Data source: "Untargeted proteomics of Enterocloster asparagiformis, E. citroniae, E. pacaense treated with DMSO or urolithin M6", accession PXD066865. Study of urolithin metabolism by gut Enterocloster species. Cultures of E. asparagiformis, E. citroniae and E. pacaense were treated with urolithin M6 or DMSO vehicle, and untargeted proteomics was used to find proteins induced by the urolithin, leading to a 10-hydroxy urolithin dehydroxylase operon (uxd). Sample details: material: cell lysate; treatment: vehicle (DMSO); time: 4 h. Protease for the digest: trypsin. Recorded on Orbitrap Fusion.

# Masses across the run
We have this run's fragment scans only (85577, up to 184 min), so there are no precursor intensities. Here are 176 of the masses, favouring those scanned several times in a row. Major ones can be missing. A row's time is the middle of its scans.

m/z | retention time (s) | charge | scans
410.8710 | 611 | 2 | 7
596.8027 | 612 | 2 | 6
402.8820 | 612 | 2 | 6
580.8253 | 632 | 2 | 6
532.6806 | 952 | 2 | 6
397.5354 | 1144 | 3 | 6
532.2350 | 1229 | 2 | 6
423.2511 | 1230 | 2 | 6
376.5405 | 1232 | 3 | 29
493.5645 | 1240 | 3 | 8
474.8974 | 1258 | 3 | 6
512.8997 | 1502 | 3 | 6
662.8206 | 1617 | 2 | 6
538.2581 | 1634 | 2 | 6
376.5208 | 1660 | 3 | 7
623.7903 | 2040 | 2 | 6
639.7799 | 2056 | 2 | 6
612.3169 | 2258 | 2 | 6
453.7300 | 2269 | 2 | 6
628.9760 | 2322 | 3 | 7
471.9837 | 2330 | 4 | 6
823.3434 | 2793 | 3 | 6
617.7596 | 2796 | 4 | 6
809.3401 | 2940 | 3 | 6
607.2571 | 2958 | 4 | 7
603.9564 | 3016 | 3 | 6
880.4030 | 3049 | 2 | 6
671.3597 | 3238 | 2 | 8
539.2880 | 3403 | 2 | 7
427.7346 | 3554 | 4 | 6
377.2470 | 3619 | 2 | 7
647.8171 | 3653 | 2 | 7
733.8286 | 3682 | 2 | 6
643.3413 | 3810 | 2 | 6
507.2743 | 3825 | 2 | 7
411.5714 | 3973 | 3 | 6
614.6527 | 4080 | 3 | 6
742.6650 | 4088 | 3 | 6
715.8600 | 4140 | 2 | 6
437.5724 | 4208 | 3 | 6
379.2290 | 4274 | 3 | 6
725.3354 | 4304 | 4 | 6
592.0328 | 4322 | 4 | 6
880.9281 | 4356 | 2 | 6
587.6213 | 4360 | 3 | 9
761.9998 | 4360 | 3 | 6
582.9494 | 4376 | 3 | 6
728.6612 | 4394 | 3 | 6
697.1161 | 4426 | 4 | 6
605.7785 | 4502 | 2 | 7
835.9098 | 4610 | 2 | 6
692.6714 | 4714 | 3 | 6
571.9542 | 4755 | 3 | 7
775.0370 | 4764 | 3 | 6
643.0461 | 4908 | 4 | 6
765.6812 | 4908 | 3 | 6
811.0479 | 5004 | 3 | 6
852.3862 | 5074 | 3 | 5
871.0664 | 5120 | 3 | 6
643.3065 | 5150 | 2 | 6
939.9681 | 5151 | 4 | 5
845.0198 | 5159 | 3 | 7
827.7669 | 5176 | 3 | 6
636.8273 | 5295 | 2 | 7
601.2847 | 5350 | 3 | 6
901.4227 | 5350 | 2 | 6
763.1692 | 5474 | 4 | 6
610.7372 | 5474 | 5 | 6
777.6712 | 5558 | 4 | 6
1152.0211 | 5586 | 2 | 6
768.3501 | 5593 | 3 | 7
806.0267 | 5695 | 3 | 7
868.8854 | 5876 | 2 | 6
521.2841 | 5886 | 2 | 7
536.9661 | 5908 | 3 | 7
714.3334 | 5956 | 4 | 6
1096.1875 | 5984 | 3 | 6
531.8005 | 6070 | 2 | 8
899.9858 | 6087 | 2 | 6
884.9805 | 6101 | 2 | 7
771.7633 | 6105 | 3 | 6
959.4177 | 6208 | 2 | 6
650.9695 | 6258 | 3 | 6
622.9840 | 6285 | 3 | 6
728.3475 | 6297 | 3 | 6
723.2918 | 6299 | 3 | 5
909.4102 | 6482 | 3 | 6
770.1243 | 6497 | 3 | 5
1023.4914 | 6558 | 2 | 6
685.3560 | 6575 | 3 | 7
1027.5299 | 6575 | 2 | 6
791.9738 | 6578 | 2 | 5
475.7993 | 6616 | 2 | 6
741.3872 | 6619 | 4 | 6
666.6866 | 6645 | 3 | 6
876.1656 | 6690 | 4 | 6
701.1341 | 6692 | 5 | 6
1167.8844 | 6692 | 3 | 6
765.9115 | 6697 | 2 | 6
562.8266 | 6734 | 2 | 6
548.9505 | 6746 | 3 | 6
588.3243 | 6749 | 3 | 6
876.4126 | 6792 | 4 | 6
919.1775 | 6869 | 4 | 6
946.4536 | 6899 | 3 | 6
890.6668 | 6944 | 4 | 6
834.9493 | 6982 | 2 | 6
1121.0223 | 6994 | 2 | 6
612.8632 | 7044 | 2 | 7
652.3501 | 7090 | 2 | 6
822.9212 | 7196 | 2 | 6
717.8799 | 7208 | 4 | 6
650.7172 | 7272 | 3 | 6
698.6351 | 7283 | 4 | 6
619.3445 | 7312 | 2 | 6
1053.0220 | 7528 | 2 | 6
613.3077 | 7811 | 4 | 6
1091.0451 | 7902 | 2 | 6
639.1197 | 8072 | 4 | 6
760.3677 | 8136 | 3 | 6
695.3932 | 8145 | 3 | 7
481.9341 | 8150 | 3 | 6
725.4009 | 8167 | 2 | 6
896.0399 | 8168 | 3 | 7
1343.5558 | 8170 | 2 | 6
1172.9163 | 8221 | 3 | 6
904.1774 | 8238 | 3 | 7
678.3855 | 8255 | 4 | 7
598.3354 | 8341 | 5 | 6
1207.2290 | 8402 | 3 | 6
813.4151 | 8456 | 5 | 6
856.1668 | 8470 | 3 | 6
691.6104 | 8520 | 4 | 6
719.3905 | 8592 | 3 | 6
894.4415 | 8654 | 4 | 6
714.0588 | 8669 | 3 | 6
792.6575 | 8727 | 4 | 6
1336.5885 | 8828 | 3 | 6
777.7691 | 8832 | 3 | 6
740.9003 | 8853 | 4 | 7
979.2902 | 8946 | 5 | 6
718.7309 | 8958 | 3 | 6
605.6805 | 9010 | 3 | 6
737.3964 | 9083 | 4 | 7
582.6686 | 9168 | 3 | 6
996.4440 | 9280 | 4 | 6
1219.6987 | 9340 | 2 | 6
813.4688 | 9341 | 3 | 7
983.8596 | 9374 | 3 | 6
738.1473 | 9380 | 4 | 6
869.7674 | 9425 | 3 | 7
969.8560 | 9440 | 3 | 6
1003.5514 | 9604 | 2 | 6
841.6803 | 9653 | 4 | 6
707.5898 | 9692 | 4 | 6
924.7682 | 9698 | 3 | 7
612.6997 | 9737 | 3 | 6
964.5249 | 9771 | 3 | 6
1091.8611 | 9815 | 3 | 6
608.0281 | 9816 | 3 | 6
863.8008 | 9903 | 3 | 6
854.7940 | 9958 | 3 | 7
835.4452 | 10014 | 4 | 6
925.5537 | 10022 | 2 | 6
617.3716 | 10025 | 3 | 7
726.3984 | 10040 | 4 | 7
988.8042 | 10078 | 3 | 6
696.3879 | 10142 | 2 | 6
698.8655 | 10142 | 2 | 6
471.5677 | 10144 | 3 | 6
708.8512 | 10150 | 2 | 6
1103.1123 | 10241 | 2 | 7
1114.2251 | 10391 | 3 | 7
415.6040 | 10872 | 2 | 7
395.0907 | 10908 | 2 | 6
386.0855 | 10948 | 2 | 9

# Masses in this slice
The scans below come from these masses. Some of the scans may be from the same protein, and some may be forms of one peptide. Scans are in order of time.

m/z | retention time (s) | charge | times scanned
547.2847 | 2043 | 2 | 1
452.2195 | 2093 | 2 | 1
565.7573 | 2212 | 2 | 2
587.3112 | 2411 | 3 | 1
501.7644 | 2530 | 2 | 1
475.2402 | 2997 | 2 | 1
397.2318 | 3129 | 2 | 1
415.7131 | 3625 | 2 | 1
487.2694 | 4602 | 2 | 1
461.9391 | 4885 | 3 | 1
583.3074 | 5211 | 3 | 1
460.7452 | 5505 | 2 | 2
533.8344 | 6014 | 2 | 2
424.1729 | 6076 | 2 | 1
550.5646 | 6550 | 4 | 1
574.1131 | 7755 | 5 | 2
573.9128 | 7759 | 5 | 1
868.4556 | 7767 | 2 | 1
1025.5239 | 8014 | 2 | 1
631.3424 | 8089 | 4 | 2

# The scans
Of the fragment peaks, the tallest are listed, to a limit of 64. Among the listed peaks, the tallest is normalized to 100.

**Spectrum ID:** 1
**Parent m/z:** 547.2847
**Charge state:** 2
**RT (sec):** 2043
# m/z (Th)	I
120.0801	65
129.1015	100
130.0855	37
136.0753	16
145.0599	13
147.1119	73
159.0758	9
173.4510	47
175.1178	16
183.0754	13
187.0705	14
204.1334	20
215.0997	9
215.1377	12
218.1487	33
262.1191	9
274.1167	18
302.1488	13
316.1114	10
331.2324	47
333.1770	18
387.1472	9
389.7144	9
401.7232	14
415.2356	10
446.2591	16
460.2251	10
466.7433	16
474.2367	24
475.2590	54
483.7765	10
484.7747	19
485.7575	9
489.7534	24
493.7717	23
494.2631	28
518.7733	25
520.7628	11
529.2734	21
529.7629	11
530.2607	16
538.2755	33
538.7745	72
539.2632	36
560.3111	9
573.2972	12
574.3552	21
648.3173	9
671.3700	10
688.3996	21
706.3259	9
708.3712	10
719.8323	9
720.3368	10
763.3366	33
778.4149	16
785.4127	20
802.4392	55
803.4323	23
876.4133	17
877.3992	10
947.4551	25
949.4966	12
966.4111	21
Peak identities: 120.0801: Imm-F; 129.1015: y1-H2O; 130.0855: y1-NH3; 145.0599: b2; 147.1119: y1; 218.1487: y2; 262.1191: internal-FN; 274.1167: b3-H2O; 331.2324: y3; 401.7232: y7 2+; 446.2591: y4; 466.7433: y8-NH3 2+; 474.2367: b9 2+; 475.2590: y8 2+; 518.7733: y9 2+; 538.2755: parent-H2O 2+; 538.7745: parent-NH3 2+; 574.3552: y5; 648.3173: b6; 671.3700: y6-NH3; 688.3996: y6; 763.3366: b7; 785.4127: y7-NH3; 802.4392: y7; 876.4133: b8; 947.4551: b9; 949.4966: y8
Putative peptide: GSFNNKDLAK
Confidence: high, 99%
From: Ribosome-binding ATPase YchF (ychF, A0A3E2VEV7, Enterocloster citroniae)

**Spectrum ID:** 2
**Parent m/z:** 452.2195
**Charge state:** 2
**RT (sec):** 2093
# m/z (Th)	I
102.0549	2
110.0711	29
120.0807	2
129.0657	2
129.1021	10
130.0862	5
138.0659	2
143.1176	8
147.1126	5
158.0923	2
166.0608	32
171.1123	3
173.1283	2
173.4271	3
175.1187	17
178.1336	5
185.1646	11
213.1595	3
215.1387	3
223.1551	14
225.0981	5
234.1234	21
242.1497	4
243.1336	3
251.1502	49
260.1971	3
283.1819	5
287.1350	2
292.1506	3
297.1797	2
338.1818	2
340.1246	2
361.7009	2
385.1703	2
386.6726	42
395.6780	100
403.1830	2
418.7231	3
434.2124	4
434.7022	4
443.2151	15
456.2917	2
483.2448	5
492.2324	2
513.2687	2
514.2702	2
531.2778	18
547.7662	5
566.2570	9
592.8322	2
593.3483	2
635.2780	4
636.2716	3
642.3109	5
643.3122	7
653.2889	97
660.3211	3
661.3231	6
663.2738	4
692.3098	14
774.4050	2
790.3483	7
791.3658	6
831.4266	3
Peak identities: 102.0549: Imm-E; 110.0711: Imm-H; 120.0807: Imm-F; 158.0923: y1-NH3; 175.1187: y1; 223.1551: a2; 225.0981: internal-HS; 251.1502: b2; 287.1350: y2-NH3; 338.1818: b3; 340.1246: internal-HSD; 386.6726: y6-H2O 2+; 395.6780: y6 2+; 443.2151: parent-H2O 2+; 566.2570: y4; 635.2780: y5-H2O; 653.2889: y5; 790.3483: y6
Putative peptide: IHSDFER
Confidence: fairly high, 95%
From: Ribosome-binding ATPase YchF (ychF, A0A3E2VEV7, Enterocloster citroniae)

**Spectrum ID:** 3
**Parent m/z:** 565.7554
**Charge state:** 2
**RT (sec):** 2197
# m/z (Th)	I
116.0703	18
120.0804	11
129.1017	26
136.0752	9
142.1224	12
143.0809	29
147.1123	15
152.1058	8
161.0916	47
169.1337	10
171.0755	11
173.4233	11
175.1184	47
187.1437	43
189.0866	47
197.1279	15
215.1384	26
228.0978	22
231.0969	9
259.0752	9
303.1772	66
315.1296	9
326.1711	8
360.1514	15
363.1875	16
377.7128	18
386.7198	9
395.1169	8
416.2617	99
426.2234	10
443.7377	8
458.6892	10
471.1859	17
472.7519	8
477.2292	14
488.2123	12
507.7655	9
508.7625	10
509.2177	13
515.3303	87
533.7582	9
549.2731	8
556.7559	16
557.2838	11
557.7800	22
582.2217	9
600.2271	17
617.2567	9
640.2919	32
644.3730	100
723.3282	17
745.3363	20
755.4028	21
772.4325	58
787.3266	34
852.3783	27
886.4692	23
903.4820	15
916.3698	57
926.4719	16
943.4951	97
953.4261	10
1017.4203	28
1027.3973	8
Peak identities: 129.1017: y1-H2O; 136.0752: Imm-Y; 147.1123: y1; 187.1437: a2; 197.1279: b2-H2O; 215.1384: b2; 326.1711: b3-H2O; 363.1875: y3; 458.6892: y7 2+; 477.2292: y4; 509.2177: y8 2+; 533.7582: parent-CH4SO 2+; 640.2919: y5; 723.3282: y6-CH4SO; 787.3266: y6; 916.3698: y7; 1017.4203: y8
Putative peptide: LTEM[Oxidation]YNSEK
Confidence: high, 99%
From: Ribosome-binding ATPase YchF (ychF, A0A3E2VEV7, Enterocloster citroniae)
Probably co-isolated: STGNQEVIQR/2 at m/z 566.29, with 175.1184: y1; 189.0866: b2; 303.1772: y2; 360.1514: b4; 416.2617: y3; 488.2123: b5; 515.3303: y4; 644.3730: y5; 772.4325: y6; 886.4692: y7; 943.4951: y8

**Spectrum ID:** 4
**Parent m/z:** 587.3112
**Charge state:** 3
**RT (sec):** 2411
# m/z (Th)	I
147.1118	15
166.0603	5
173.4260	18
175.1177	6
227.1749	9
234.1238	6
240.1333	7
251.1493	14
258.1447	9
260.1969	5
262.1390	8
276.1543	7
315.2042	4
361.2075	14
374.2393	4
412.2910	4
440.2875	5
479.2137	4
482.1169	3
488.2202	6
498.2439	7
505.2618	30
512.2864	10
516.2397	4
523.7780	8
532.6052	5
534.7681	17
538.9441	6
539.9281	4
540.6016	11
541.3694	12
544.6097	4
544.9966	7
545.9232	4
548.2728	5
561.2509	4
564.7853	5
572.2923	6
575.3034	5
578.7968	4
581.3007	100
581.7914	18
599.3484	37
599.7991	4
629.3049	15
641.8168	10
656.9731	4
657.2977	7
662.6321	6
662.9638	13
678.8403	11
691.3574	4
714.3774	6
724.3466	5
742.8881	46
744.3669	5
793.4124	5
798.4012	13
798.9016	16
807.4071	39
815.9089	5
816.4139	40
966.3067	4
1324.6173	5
Peak identities: no assignments
Putative peptide: not identified

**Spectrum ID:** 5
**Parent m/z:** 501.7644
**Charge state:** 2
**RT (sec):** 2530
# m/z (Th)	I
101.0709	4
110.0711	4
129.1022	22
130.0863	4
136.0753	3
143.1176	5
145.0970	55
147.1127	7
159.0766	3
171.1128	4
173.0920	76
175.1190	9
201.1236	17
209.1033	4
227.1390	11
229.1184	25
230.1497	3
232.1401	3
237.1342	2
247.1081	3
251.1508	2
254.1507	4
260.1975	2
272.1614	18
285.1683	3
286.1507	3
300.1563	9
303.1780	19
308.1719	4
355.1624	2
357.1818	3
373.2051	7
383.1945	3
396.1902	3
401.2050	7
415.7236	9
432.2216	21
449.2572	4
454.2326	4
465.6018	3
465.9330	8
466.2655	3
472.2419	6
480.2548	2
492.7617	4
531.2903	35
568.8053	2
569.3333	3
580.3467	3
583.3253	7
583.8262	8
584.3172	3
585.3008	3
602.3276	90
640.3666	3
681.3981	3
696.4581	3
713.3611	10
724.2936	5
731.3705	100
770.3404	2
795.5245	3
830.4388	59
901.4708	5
Peak identities: 101.0709: Imm-Q; 143.1176: internal-AV-CO; 145.0970: a2; 171.1128: internal-AV; 173.0920: b2; 175.1190: y1; 201.1236: internal-VE-CO; 229.1184: internal-VE; 254.1507: b3-H2O; 272.1614: b3; 285.1683: y2-H2O; 286.1507: y2-NH3; 300.1563: internal-AVE; 303.1780: y2; 357.1818: y6-H2O 2+; 383.1945: b4-H2O; 401.2050: b4; 415.7236: y7 2+; 432.2216: y3; 454.2326: b5-H2O; 472.2419: b5; 492.7617: parent-H2O 2+; 531.2903: y4; 584.3172: y5-H2O; 585.3008: y5-NH3; 602.3276: y5; 713.3611: y6-H2O; 731.3705: y6; 830.4388: y7; 901.4708: y8
Putative peptide: TAVEAVEQR
Confidence: high, 99%
From: Dihydroxyacetone kinase subunit DhaL (dhaL, A0ABV1DC37, Enterocloster hominis)
Probably co-isolated: VHAEDGDVTTGFKK/3 at m/z 501.92, with 147.1127: y1; 237.1342: b2; 308.1719: b3; 580.3467: y5; 681.3981: y6; 724.2936: b7

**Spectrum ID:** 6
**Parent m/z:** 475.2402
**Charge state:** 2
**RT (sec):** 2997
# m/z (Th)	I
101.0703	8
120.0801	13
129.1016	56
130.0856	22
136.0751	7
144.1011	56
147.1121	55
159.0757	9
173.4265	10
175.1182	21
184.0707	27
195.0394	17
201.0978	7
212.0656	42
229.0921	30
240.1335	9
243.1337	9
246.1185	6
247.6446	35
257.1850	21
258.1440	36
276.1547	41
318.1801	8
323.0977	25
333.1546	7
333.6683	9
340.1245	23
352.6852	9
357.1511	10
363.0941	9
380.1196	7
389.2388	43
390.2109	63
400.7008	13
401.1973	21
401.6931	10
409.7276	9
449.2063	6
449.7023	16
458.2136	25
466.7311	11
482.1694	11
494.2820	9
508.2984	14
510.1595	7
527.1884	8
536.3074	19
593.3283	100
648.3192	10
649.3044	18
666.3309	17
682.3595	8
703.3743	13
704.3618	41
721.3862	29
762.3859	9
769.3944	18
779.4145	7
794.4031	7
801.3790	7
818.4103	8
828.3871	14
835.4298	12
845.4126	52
Peak identities: 101.0703: Imm-Q; 120.0801: Imm-F; 129.1016: y1-H2O; 130.0856: y1-NH3; 147.1121: y1; 201.0978: a2; 212.0656: b2-NH3; 229.0921: b2; 243.1337: internal-LE; 258.1440: y2-H2O; 276.1547: y2; 318.1801: internal-GFL; 333.1546: internal-QGF; 340.1245: b3-NH3; 352.6852: y6-NH3 2+; 357.1511: b3; 389.2388: y3; 466.7311: parent-NH3 2+; 536.3074: y4; 593.3283: y5; 703.3743: y6-H2O; 704.3618: y6-NH3; 721.3862: y6; 818.4103: y7-NH3; 835.4298: y7
Putative peptide: NNQGFLEK
Confidence: high, 99%
From: Putative permease (CLOSTASPAR_00614, C0CUG5, [Clostridium] asparagiforme)

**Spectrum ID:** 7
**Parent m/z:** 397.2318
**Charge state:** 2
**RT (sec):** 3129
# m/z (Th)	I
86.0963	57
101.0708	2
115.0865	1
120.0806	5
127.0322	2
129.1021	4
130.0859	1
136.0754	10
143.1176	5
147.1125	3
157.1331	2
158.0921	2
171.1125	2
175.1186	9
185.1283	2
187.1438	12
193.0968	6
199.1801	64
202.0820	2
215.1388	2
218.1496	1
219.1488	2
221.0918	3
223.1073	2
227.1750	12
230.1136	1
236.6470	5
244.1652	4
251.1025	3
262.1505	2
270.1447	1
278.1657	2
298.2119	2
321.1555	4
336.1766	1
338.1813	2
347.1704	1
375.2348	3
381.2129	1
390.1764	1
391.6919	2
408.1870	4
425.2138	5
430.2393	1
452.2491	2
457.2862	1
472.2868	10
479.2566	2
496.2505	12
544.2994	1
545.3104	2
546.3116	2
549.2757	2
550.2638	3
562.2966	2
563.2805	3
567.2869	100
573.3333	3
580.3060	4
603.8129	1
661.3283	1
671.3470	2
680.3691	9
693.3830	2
Peak identities: 86.0963: Imm-L/I; 136.0754: Imm-Y; 157.1331: internal-IA-CO; 158.0921: y1-NH3; 175.1186: y1; 185.1283: internal-IA; 199.1801: a2; 223.1073: internal-SY-CO; 227.1750: b2; 230.1136: internal-AAS; 251.1025: internal-SY; 298.2119: b3; 321.1555: y2-NH3; 338.1813: y2; 408.1870: y3-NH3; 425.2138: y3; 496.2505: y4; 549.2757: y5-H2O; 550.2638: y5-NH3; 567.2869: y5; 680.3691: y6
Putative peptide: LIAASYR
Confidence: high, 99%
From: Ribosome-binding ATPase YchF (ychF, A0A3E2VEV7, Enterocloster citroniae)

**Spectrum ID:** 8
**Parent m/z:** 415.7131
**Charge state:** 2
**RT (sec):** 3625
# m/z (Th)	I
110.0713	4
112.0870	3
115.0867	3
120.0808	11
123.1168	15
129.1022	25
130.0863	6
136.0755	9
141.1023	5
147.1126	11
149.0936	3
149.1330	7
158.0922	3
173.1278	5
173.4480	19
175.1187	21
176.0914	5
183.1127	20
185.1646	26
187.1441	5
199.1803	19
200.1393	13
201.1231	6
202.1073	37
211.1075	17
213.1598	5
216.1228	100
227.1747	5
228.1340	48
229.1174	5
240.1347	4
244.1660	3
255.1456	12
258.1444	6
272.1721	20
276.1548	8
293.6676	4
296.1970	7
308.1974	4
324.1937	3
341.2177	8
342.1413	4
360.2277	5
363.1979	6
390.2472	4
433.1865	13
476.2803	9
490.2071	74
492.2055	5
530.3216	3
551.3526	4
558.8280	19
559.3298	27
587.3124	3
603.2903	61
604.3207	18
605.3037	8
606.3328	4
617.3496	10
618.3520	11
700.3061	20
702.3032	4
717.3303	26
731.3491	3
Peak identities: 112.0870: Imm-R-NH3; 158.0922: y1-NH3; 175.1187: y1; 200.1393: a2; 211.1075: b2-NH3; 228.1340: b2; 255.1456: y2-NH3; 272.1721: y2; 324.1937: b3-NH3; 341.2177: b3; 433.1865: y3; 490.2071: y4; 603.2903: y5; 700.3061: y6-NH3; 717.3303: y6
Putative peptide: LNIGC[+58.0055]PR
Confidence: fairly high, 90%
From: cysteine-S-conjugate beta-lyase (CLOSTASPAR_02588, C0D007, [Clostridium] asparagiforme)

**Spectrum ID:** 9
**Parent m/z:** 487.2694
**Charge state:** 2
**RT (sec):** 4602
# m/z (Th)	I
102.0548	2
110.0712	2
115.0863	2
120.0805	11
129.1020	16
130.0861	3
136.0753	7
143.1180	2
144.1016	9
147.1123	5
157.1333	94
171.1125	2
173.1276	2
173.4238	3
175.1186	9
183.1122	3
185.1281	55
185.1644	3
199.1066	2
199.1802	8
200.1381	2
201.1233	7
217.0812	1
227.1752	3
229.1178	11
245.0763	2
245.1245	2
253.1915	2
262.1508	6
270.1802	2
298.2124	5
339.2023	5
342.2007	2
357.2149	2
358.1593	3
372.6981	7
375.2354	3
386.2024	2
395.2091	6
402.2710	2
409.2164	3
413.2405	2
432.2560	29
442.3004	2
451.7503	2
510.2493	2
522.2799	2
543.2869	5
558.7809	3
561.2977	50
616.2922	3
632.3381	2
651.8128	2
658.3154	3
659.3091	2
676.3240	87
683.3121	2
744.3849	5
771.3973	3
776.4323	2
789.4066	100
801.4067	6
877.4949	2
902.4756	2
Peak identities: 102.0548: Imm-E; 143.1180: internal-GL-CO; 157.1333: a2; 171.1125: internal-GL; 173.1276: internal-LS-CO; 175.1186: y1; 183.1122: internal-LS-H2O; 185.1281: b2; 199.1802: internal-LL-CO; 201.1233: internal-LS; 217.0812: internal-DE-CO; 227.1752: internal-LL; 229.1178: internal-LD; 245.0763: internal-DE; 245.1245: y2-NH3; 262.1508: y2; 298.2124: b3; 342.2007: internal-LLD; 358.1593: internal-LDE; 375.2354: y3; 386.2024: y7-H2O 2+; 395.2091: y7 2+; 413.2405: b4; 432.2560: y4; 451.7503: y8 2+; 543.2869: y5-H2O; 561.2977: y5; 658.3154: y6-H2O; 676.3240: y6; 771.3973: y7-H2O; 789.4066: y7
Putative peptide: ALLDEGLSR
Confidence: high, 99%
From: cysteine-S-conjugate beta-lyase (CLOSTASPAR_02588, C0D007, [Clostridium] asparagiforme)

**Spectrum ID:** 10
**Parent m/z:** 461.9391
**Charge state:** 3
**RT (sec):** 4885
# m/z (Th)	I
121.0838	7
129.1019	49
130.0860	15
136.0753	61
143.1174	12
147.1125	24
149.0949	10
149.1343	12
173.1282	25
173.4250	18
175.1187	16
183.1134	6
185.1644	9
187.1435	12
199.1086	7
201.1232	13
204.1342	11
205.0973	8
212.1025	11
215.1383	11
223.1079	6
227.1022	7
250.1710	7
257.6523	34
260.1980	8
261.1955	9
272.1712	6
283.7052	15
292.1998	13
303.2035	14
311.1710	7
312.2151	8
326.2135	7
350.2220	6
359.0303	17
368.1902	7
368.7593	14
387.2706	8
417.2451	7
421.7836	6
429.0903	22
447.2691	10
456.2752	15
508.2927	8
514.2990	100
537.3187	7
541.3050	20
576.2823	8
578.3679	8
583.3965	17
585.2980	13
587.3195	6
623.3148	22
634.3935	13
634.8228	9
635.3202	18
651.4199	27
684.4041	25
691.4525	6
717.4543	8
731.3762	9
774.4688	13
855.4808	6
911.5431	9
Peak identities: 129.1019: y1-H2O; 130.0860: y1-NH3; 147.1125: y1; 204.1342: y2; 257.6523: y5 2+; 303.2035: y3; 311.1710: internal-PNV; 368.1902: internal-PNVG; 417.2451: y4; 514.2990: y5; 541.3050: b10 2+; 684.4041: y7
Putative peptide: [Acetyl]-M[Oxidation]KLGIVGLPNVGK
Confidence: high, 98%
From: Ribosome-binding ATPase YchF (ychF, A0A3E2VEV7, Enterocloster citroniae)

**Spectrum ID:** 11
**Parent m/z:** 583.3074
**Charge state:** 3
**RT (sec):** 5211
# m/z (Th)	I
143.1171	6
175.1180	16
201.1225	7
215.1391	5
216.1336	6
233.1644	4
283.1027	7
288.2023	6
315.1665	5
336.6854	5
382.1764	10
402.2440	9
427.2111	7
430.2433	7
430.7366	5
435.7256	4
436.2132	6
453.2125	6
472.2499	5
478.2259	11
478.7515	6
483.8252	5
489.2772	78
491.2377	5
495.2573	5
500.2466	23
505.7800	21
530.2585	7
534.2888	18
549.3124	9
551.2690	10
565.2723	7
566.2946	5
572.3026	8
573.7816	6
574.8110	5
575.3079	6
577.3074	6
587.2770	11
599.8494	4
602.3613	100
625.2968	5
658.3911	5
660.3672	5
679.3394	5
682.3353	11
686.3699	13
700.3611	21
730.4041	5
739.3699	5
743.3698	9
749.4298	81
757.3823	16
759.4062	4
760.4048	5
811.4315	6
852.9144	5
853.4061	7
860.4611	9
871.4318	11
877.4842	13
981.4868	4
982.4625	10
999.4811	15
Peak identities: 175.1180: y1; 201.1225: internal-LS; 216.1336: internal-SK; 288.2023: y2; 315.1665: internal-KGE; 402.2440: y3; 427.2111: b10-H2O 2+; 430.2433: y7-H2O 2+; 430.7366: y7-NH3 2+; 436.2132: b10 2+; 472.2499: y4-NH3; 489.2772: y4; 491.2377: b11-H2O 2+; 500.2466: b11 2+; 530.2585: b6; 565.2723: b12-NH3 2+; 573.7816: b12 2+; 577.3074: parent-H2O 3+; 587.2770: b7; 602.3613: y5; 700.3611: b8; 739.3699: b9-H2O; 749.4298: y6; 757.3823: b9; 853.4061: b10-H2O; 860.4611: y7-NH3; 871.4318: b10; 877.4842: y7; 981.4868: b11-H2O; 982.4625: b11-NH3; 999.4811: b11
Putative peptide: GASKGEGLGNQFLSNIR
Confidence: high, 99%
From: Ribosome-binding ATPase YchF (ychF, A0A3E2VEV7, Enterocloster citroniae)

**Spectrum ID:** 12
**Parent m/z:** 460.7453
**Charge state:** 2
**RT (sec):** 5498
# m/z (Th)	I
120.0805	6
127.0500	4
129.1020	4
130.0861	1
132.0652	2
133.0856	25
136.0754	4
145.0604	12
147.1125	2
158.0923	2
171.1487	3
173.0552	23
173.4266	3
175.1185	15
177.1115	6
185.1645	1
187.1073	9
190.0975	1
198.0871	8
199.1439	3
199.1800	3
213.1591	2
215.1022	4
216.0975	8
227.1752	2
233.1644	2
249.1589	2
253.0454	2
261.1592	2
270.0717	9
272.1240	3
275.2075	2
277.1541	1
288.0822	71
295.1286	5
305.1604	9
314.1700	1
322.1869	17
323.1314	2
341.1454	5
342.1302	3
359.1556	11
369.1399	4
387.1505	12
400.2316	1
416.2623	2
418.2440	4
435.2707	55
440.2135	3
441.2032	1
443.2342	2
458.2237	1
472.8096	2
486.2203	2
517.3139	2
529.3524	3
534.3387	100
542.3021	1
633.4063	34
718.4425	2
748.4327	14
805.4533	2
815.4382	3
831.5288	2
Peak identities: 120.0805: Imm-F; 145.0604: a2; 158.0923: y1-NH3; 171.1487: internal-VV-CO; 173.0552: b2; 175.1185: y1; 185.1645: internal-VL-CO; 187.1073: internal-DV-CO; 199.1439: internal-VV; 213.1591: internal-VL; 215.1022: internal-DV; 233.1644: internal-LF-CO; 261.1592: internal-LF; 270.0717: b3-H2O; 272.1240: internal-GDV; 288.0822: b3; 305.1604: y2-NH3; 314.1700: internal-DVV; 322.1869: y2; 359.1556: a4; 369.1399: b4-H2O; 387.1505: b4; 418.2440: y3-NH3; 435.2707: y3; 458.2237: a5; 486.2203: b5; 517.3139: y4-NH3; 534.3387: y4; 633.4063: y5; 748.4327: y6; 805.4533: y7
Putative peptide: DGDVVLFR
Confidence: high, 99%
From: Ribosome-binding ATPase YchF (ychF, A0A3E2VEV7, Enterocloster citroniae)

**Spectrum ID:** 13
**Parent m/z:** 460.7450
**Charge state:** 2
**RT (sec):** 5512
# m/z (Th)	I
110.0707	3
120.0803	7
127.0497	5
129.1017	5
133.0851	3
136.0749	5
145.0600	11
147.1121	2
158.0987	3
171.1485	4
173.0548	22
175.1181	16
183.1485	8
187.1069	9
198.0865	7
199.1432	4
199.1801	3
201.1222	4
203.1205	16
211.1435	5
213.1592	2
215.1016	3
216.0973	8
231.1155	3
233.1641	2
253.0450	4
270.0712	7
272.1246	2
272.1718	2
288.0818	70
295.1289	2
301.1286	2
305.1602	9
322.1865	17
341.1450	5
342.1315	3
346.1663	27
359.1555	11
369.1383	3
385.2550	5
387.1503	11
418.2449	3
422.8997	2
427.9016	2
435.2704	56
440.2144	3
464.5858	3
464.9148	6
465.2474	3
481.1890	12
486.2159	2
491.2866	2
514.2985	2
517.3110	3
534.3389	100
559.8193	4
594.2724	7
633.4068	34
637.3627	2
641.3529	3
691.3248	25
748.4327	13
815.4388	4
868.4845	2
The same precursor as scan 12 and at about the same time. Recurring here: that scan's b4, b5, y1, y2, y3, y4, y5 and y6.
Peak identities: 120.0803: Imm-F; 145.0600: a2; 171.1485: internal-VV-CO; 173.0548: b2; 175.1181: y1; 187.1069: internal-DV-CO; 199.1432: internal-VV; 213.1592: internal-VL; 215.1016: internal-DV; 270.0712: b3-H2O; 272.1246: internal-GDV; 288.0818: b3; 305.1602: y2-NH3; 322.1865: y2; 359.1555: a4; 369.1383: b4-H2O; 387.1503: b4; 418.2449: y3-NH3; 435.2704: y3; 486.2159: b5; 517.3110: y4-NH3; 534.3389: y4; 633.4068: y5; 748.4327: y6
Putative peptide: DGDVVLFR
Confidence: high, 99%
From: Ribosome-binding ATPase YchF (ychF, A0A3E2VEV7, Enterocloster citroniae)

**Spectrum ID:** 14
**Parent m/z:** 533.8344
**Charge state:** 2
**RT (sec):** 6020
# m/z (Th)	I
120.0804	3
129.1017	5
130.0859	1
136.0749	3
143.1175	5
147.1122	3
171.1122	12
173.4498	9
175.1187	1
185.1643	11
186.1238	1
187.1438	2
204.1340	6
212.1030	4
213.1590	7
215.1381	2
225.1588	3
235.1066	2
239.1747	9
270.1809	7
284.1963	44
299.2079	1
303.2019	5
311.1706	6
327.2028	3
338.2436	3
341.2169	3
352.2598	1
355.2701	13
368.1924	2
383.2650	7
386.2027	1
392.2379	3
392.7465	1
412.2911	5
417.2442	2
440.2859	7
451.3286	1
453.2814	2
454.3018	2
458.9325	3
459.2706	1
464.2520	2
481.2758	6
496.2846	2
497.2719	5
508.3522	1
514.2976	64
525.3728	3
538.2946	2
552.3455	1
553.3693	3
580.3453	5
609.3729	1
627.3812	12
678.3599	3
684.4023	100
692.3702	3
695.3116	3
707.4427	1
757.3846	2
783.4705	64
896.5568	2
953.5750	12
Against scan 10, the neutral mass is about 317.14 Da lighter. The peaks in common include scan 10's y1, y2, y3, y4, y5 and y7.
Peak identities: 129.1017: y1-H2O; 130.0859: y1-NH3; 143.1175: a2; 147.1122: y1; 171.1122: b2; 185.1643: internal-IV-CO; 186.1238: y2-H2O; 204.1340: y2; 212.1030: internal-PN; 213.1590: internal-IV; 270.1809: internal-GIV; 284.1963: b3; 303.2019: y3; 311.1706: internal-PNV; 327.2028: internal-GIVG; 355.2701: a4; 368.1924: internal-PNVG; 383.2650: b4; 392.2379: y8 2+; 412.2911: a5; 417.2442: y4; 440.2859: b5; 497.2719: y5-NH3; 514.2976: y5; 525.3728: a6; 553.3693: b6; 627.3812: y6; 684.4023: y7; 783.4705: y8; 896.5568: y9; 953.5750: y10
Putative peptide: LGIVGLPNVGK
Confidence: high, 99%
From: Ribosome-binding ATPase YchF (ychF, A0A3E2VEV7, Enterocloster citroniae)

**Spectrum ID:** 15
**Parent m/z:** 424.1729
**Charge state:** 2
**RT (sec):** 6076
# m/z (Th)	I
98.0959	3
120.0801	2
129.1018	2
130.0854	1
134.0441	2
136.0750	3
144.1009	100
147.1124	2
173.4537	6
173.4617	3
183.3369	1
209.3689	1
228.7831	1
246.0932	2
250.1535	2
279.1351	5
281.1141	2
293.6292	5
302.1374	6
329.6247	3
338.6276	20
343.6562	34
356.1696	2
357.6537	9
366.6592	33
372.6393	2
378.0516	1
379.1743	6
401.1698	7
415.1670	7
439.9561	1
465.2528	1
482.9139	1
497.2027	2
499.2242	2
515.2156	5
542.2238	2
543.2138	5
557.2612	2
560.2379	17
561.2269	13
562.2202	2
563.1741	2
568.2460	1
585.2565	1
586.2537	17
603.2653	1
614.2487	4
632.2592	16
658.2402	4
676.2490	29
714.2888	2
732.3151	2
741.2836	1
Peak identities: no assignments
Putative peptide: unidentified

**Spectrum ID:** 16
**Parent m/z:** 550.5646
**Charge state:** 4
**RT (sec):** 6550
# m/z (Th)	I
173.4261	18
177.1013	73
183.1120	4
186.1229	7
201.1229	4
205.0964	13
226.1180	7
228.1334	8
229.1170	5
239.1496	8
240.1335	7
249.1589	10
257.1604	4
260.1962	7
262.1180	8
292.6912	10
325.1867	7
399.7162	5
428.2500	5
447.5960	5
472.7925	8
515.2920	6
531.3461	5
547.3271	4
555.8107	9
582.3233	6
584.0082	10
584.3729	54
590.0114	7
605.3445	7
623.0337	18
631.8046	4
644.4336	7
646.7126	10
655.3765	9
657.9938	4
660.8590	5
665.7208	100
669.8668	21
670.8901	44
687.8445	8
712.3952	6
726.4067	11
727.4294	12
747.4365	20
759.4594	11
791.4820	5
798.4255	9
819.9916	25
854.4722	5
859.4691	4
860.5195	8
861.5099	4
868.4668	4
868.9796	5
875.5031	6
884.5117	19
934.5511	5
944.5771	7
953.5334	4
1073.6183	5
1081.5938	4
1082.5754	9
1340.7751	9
Peak identities: 177.1013: a2; 186.1229: internal-GK; 201.1229: internal-VE-CO; 205.0964: b2; 228.1334: internal-GAV; 229.1170: internal-VE; 260.1962: y2; 262.1180: b3; 428.2500: internal-EGKL; 447.5960: y13 3+; 472.7925: y9 2+; 531.3461: y5; 582.3233: internal-PGLEGK; 590.0114: y17 3+; 623.0337: y18 3+; 644.4336: y6; 646.7126: y19 3+; 665.7208: y20 3+; 670.8901: y13 2+; 727.4294: y14 2+; 759.4594: y7; 791.4820: y15 2+; 819.9916: y16 2+; 859.4691: b9; 875.5031: y17-H2O 2+; 884.5117: y17 2+; 944.5771: y9; 1073.6183: y10; 1340.7751: y13
Putative peptide: GFGAVEGKLPGLEGKDIGTILK
Confidence: high, 99%
From: Dihydroxyacetone kinase subunit DhaL (dhaL, A0ABV1DC37, Enterocloster hominis)

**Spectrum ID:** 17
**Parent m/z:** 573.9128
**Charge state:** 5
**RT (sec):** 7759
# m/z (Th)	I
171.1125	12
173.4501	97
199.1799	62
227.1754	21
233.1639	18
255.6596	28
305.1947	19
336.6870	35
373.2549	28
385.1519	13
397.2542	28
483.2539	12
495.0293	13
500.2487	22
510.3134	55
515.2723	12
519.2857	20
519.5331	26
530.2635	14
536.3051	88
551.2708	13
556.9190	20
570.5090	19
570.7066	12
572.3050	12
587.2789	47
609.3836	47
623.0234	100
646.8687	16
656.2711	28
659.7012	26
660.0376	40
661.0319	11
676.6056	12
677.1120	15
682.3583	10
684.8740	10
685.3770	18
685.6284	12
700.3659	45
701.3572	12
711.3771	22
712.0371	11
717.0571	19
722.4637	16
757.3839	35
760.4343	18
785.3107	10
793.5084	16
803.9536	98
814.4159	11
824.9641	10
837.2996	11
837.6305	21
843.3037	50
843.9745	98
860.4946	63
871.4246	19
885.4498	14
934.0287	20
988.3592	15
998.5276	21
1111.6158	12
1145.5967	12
Compared with scan 11, the neutral mass is about 1117.63 Da heavier. Shared peaks include scan 11's b6, b7, b8, b9, b10 and b11 2+.
Peak identities: 171.1125: internal-GL; 255.6596: y4 2+; 305.1947: y5 2+; 373.2549: y3; 397.2542: y7 2+; 500.2487: b11 2+; 510.3134: y4; 530.2635: b6; 536.3051: y14 3+; 570.5090: parent-NH3 5+; 570.7066: parent-NH3 5+ iso1; 587.2789: b7; 609.3836: y5; 623.0234: y16 3+; 646.8687: y11 2+; 682.3583: b8-H2O; 700.3659: b8; 722.4637: y6; 757.3839: b9; 760.4343: y13 2+; 793.5084: y7; 803.9536: y14 2+; 860.4946: y15 2+; 871.4246: b10; 934.0287: y16 2+
Putative peptide: GASKGEGLGNQFLSNIREVDAIVHVVR
Confidence: high, 99%
From: Ribosome-binding ATPase YchF (ychF, A0A3E2VEV7, Enterocloster citroniae)

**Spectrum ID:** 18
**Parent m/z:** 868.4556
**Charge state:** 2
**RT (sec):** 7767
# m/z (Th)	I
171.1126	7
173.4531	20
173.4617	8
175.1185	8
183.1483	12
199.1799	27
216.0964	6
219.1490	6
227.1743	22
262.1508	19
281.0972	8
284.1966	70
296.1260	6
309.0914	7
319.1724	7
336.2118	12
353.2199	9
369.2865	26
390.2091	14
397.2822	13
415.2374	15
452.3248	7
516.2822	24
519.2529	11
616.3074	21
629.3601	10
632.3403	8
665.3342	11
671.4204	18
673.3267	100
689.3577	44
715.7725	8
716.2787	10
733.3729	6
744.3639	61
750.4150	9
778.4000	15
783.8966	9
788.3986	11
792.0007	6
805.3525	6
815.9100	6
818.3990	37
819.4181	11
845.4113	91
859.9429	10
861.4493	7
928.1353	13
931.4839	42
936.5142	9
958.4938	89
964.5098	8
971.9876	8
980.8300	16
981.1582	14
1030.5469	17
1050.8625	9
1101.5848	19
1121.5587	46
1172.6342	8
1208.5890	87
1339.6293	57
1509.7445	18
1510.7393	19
Peak identities: 171.1126: internal-LG; 175.1185: y1; 199.1799: a2; 227.1743: b2; 262.1508: y2; 284.1966: b3; 369.2865: a4; 397.2822: b4; 415.2374: internal-LGLM; 519.2529: y4; 616.3074: y5; 673.3267: y6; 744.3639: y7; 845.4113: y8; 859.9429: parent-NH3 2+; 958.4938: y9; 1121.5587: y10; 1208.5890: y11; 1339.6293: y12; 1509.7445: y14; 1510.7393: y14 iso1
Putative peptide: ILGLMSYLTAGPQESR
Confidence: high, 99%
From: Ribosome-binding ATPase YchF (ychF, A0A3E2VEV7, Enterocloster citroniae)

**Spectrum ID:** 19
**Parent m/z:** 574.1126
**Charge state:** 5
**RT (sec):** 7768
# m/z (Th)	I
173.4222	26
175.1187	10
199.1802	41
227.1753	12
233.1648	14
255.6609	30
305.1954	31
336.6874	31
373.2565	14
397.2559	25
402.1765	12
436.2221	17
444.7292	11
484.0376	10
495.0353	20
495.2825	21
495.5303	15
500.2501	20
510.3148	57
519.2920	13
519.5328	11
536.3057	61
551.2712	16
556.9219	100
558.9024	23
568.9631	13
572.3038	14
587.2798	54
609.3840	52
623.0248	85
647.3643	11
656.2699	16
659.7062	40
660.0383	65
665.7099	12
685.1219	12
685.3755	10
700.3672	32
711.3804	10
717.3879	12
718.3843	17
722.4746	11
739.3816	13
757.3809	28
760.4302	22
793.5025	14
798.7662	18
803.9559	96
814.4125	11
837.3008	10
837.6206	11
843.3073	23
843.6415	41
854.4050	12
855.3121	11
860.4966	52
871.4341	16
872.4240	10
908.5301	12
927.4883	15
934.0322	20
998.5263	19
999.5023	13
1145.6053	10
Peak identities: 175.1187: y1; 255.6609: y4 2+; 305.1954: y5 2+; 373.2565: y3; 397.2559: y7 2+; 436.2221: b10 2+; 500.2501: b11 2+; 510.3148: y4; 536.3057: y14 3+; 587.2798: b7; 609.3840: y5; 623.0248: y16 3+; 665.7099: y17 3+; 700.3672: b8; 722.4746: y6; 739.3816: b9-H2O; 757.3809: b9; 793.5025: y7; 803.9559: y14 2+; 854.4050: b10-NH3; 860.4966: y15 2+; 871.4341: b10; 908.5301: y8; 934.0322: y16 2+
Putative peptide: GASKGEGLGNQFLSNIREVDAIVHVVR as its M+1 isotope
Confidence: high, 99%
From: Ribosome-binding ATPase YchF (ychF, A0A3E2VEV7, Enterocloster citroniae)

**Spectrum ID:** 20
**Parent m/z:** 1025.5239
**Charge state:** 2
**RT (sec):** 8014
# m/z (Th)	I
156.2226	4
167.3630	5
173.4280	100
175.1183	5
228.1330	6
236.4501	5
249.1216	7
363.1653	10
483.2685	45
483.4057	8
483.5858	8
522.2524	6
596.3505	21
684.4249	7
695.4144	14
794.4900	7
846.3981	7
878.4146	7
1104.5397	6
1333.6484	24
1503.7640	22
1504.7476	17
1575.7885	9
Peak identities: 175.1183: y1; 228.1330: internal-NL; 249.1216: b2; 363.1653: b3; 483.2685: y4; 596.3505: y5; 695.4144: y6; 794.4900: y7; 878.4146: b8; 1333.6484: y11; 1503.7640: y13
Putative peptide: TFNLAGLC[+58.0055]QSYVVIPNPR
Confidence: fairly high, 90%
From: cysteine-S-conjugate beta-lyase (CLOSTASPAR_02588, C0D007, [Clostridium] asparagiforme)

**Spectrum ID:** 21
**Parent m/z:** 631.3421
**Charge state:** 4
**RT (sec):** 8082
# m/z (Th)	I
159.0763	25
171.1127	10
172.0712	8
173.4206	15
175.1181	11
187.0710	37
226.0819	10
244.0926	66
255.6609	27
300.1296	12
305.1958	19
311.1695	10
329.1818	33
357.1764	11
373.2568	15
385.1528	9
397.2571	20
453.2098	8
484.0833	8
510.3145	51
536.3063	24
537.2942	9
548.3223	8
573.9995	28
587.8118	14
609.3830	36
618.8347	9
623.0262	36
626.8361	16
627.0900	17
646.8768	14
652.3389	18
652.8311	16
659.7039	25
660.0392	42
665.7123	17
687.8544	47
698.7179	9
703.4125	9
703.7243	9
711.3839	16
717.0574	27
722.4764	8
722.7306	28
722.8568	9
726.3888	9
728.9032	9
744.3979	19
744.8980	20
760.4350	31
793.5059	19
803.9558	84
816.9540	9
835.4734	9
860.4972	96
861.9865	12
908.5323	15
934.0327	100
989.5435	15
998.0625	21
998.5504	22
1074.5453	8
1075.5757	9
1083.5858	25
Relative to scan 17, the neutral mass is about 343.19 Da lighter. Shared peaks include that scan's y7 2+, y11 2+, y13 2+, y14 2+, y14 3+, y15 2+, y16 2+ and y16 3+. Shifted by that mass: that scan's b6 to 187.0710 (b2 here), b7 to 244.0926 (b3 here), b8 to 357.1764 (b4 here).
Peak identities: 159.0763: a2; 171.1127: internal-GL; 172.0712: internal-GN; 175.1181: y1; 187.0710: b2; 226.0819: b3-H2O; 244.0926: b3; 255.6609: y4 2+; 300.1296: internal-GNQ; 305.1958: y5 2+; 329.1818: a4; 357.1764: b4; 373.2568: y3; 397.2571: y7 2+; 510.3145: y4; 536.3063: y14 3+; 573.9995: y15 3+; 609.3830: y5; 623.0262: y16 3+; 626.8361: parent-H2O 4+; 627.0900: parent-NH3 4+; 646.8768: y11 2+; 665.7123: y17 3+; 703.4125: y12 2+; 703.7243: y18 3+; 722.7306: y19 3+; 760.4350: y13 2+; 793.5059: y7; 803.9558: y14 2+; 860.4972: y15 2+; 908.5323: y8; 934.0327: y16 2+; 989.5435: y17-NH3 2+; 998.0625: y17 2+; 1083.5858: y19 2+
Putative peptide: GEGLGNQFLSNIREVDAIVHVVR
Confidence: high, 99%
From: Ribosome-binding ATPase YchF (ychF, A0A3E2VEV7, Enterocloster citroniae)

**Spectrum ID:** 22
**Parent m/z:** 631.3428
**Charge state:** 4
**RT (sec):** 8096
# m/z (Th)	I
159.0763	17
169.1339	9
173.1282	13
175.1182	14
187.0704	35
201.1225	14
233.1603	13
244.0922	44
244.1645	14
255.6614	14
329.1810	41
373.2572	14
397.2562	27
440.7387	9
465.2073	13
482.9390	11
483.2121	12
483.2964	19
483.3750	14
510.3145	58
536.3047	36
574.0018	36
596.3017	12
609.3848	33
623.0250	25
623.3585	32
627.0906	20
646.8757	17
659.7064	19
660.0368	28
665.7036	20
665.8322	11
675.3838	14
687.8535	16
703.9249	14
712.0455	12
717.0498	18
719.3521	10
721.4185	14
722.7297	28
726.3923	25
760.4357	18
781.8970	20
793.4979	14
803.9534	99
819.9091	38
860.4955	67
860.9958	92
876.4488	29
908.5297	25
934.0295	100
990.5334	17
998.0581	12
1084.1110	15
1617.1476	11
Same precursor as scan 21 and at about the same time. The peaks in common include that scan's y14 3+, y15 2+, y15 3+, y16 2+, y16 3+, y17 2+, y17 3+ and y19 3+.
Peak identities: 159.0763: a2; 173.1282: internal-LS-CO; 175.1182: y1; 187.0704: b2; 201.1225: internal-LS; 244.0922: b3; 255.6614: y4 2+; 373.2572: y3; 397.2562: y7 2+; 510.3145: y4; 536.3047: y14 3+; 574.0018: y15 3+; 609.3848: y5; 623.0250: y16 3+; 623.3585: y16 3+ iso1; 627.0906: parent-NH3 4+; 646.8757: y11 2+; 665.7036: y17 3+; 722.7297: y19 3+; 760.4357: y13 2+; 793.4979: y7; 803.9534: y14 2+; 860.4955: y15 2+; 860.9958: y15 2+ iso1; 908.5297: y8; 934.0295: y16 2+; 998.0581: y17 2+
Putative peptide: GEGLGNQFLSNIREVDAIVHVVR
Confidence: high, 99%
From: Ribosome-binding ATPase YchF (ychF, A0A3E2VEV7, Enterocloster citroniae)

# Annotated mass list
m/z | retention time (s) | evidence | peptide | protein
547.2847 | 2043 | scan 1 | GSFNNKDLAK | ychF
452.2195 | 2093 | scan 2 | IHSDFER | ychF
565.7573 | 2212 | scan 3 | LTEM[Oxidation]YNSEK | ychF
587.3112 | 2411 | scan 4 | not assigned | -
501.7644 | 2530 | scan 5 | TAVEAVEQR | dhaL
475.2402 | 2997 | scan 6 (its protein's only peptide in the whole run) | NNQGFLEK | Putative permease (C0CUG5) (rests on one peptide)
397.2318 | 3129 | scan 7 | LIAASYR | ychF
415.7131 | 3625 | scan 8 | LNIGC[+58.0055]PR | cysteine-S-conjugate beta-lyase (C0D007)
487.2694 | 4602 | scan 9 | ALLDEGLSR | cysteine-S-conjugate beta-lyase (C0D007)
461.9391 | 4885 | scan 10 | [Acetyl]-M[Oxidation]KLGIVGLPNVGK | ychF
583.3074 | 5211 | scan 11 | GASKGEGLGNQFLSNIR | ychF
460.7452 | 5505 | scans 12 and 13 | DGDVVLFR | ychF
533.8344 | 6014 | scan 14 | LGIVGLPNVGK | ychF
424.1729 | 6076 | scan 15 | not assigned | -
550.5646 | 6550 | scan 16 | GFGAVEGKLPGLEGKDIGTILK | dhaL
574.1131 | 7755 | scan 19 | GASKGEGLGNQFLSNIREVDAIVHVVR as its M+1 isotope | ychF
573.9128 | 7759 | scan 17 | GASKGEGLGNQFLSNIREVDAIVHVVR | ychF
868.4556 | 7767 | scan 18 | ILGLMSYLTAGPQESR | ychF
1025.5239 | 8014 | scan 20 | TFNLAGLC[+58.0055]QSYVVIPNPR | cysteine-S-conjugate beta-lyase (C0D007)
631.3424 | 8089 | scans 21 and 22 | GEGLGNQFLSNIREVDAIVHVVR | ychF

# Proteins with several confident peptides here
- Scans 1, 2, 3, 7, 10, 11, 12, 13, 14, 17, 18, 19, 21 and 22: 11 peptides of Ribosome-binding ATPase YchF (ychF, A0A3E2VEV7, Enterocloster citroniae). These scans cover residues 1-13, 52-60, 77-103, 148-157, 271-293, 310-316 and 355-362 of its 365 residues.
- Scans 5 and 16: 2 peptides of Dihydroxyacetone kinase subunit DhaL (dhaL, A0ABV1DC37, Enterocloster hominis). These scans cover residues 44-65 and 111-119 of its 207 residues.
- Scans 8, 9 and 20: 3 peptides of cysteine-S-conjugate beta-lyase (CLOSTASPAR_02588, C0D007, [Clostridium] asparagiforme). These scans cover residues 234-251 and 365-380 of its 388 residues.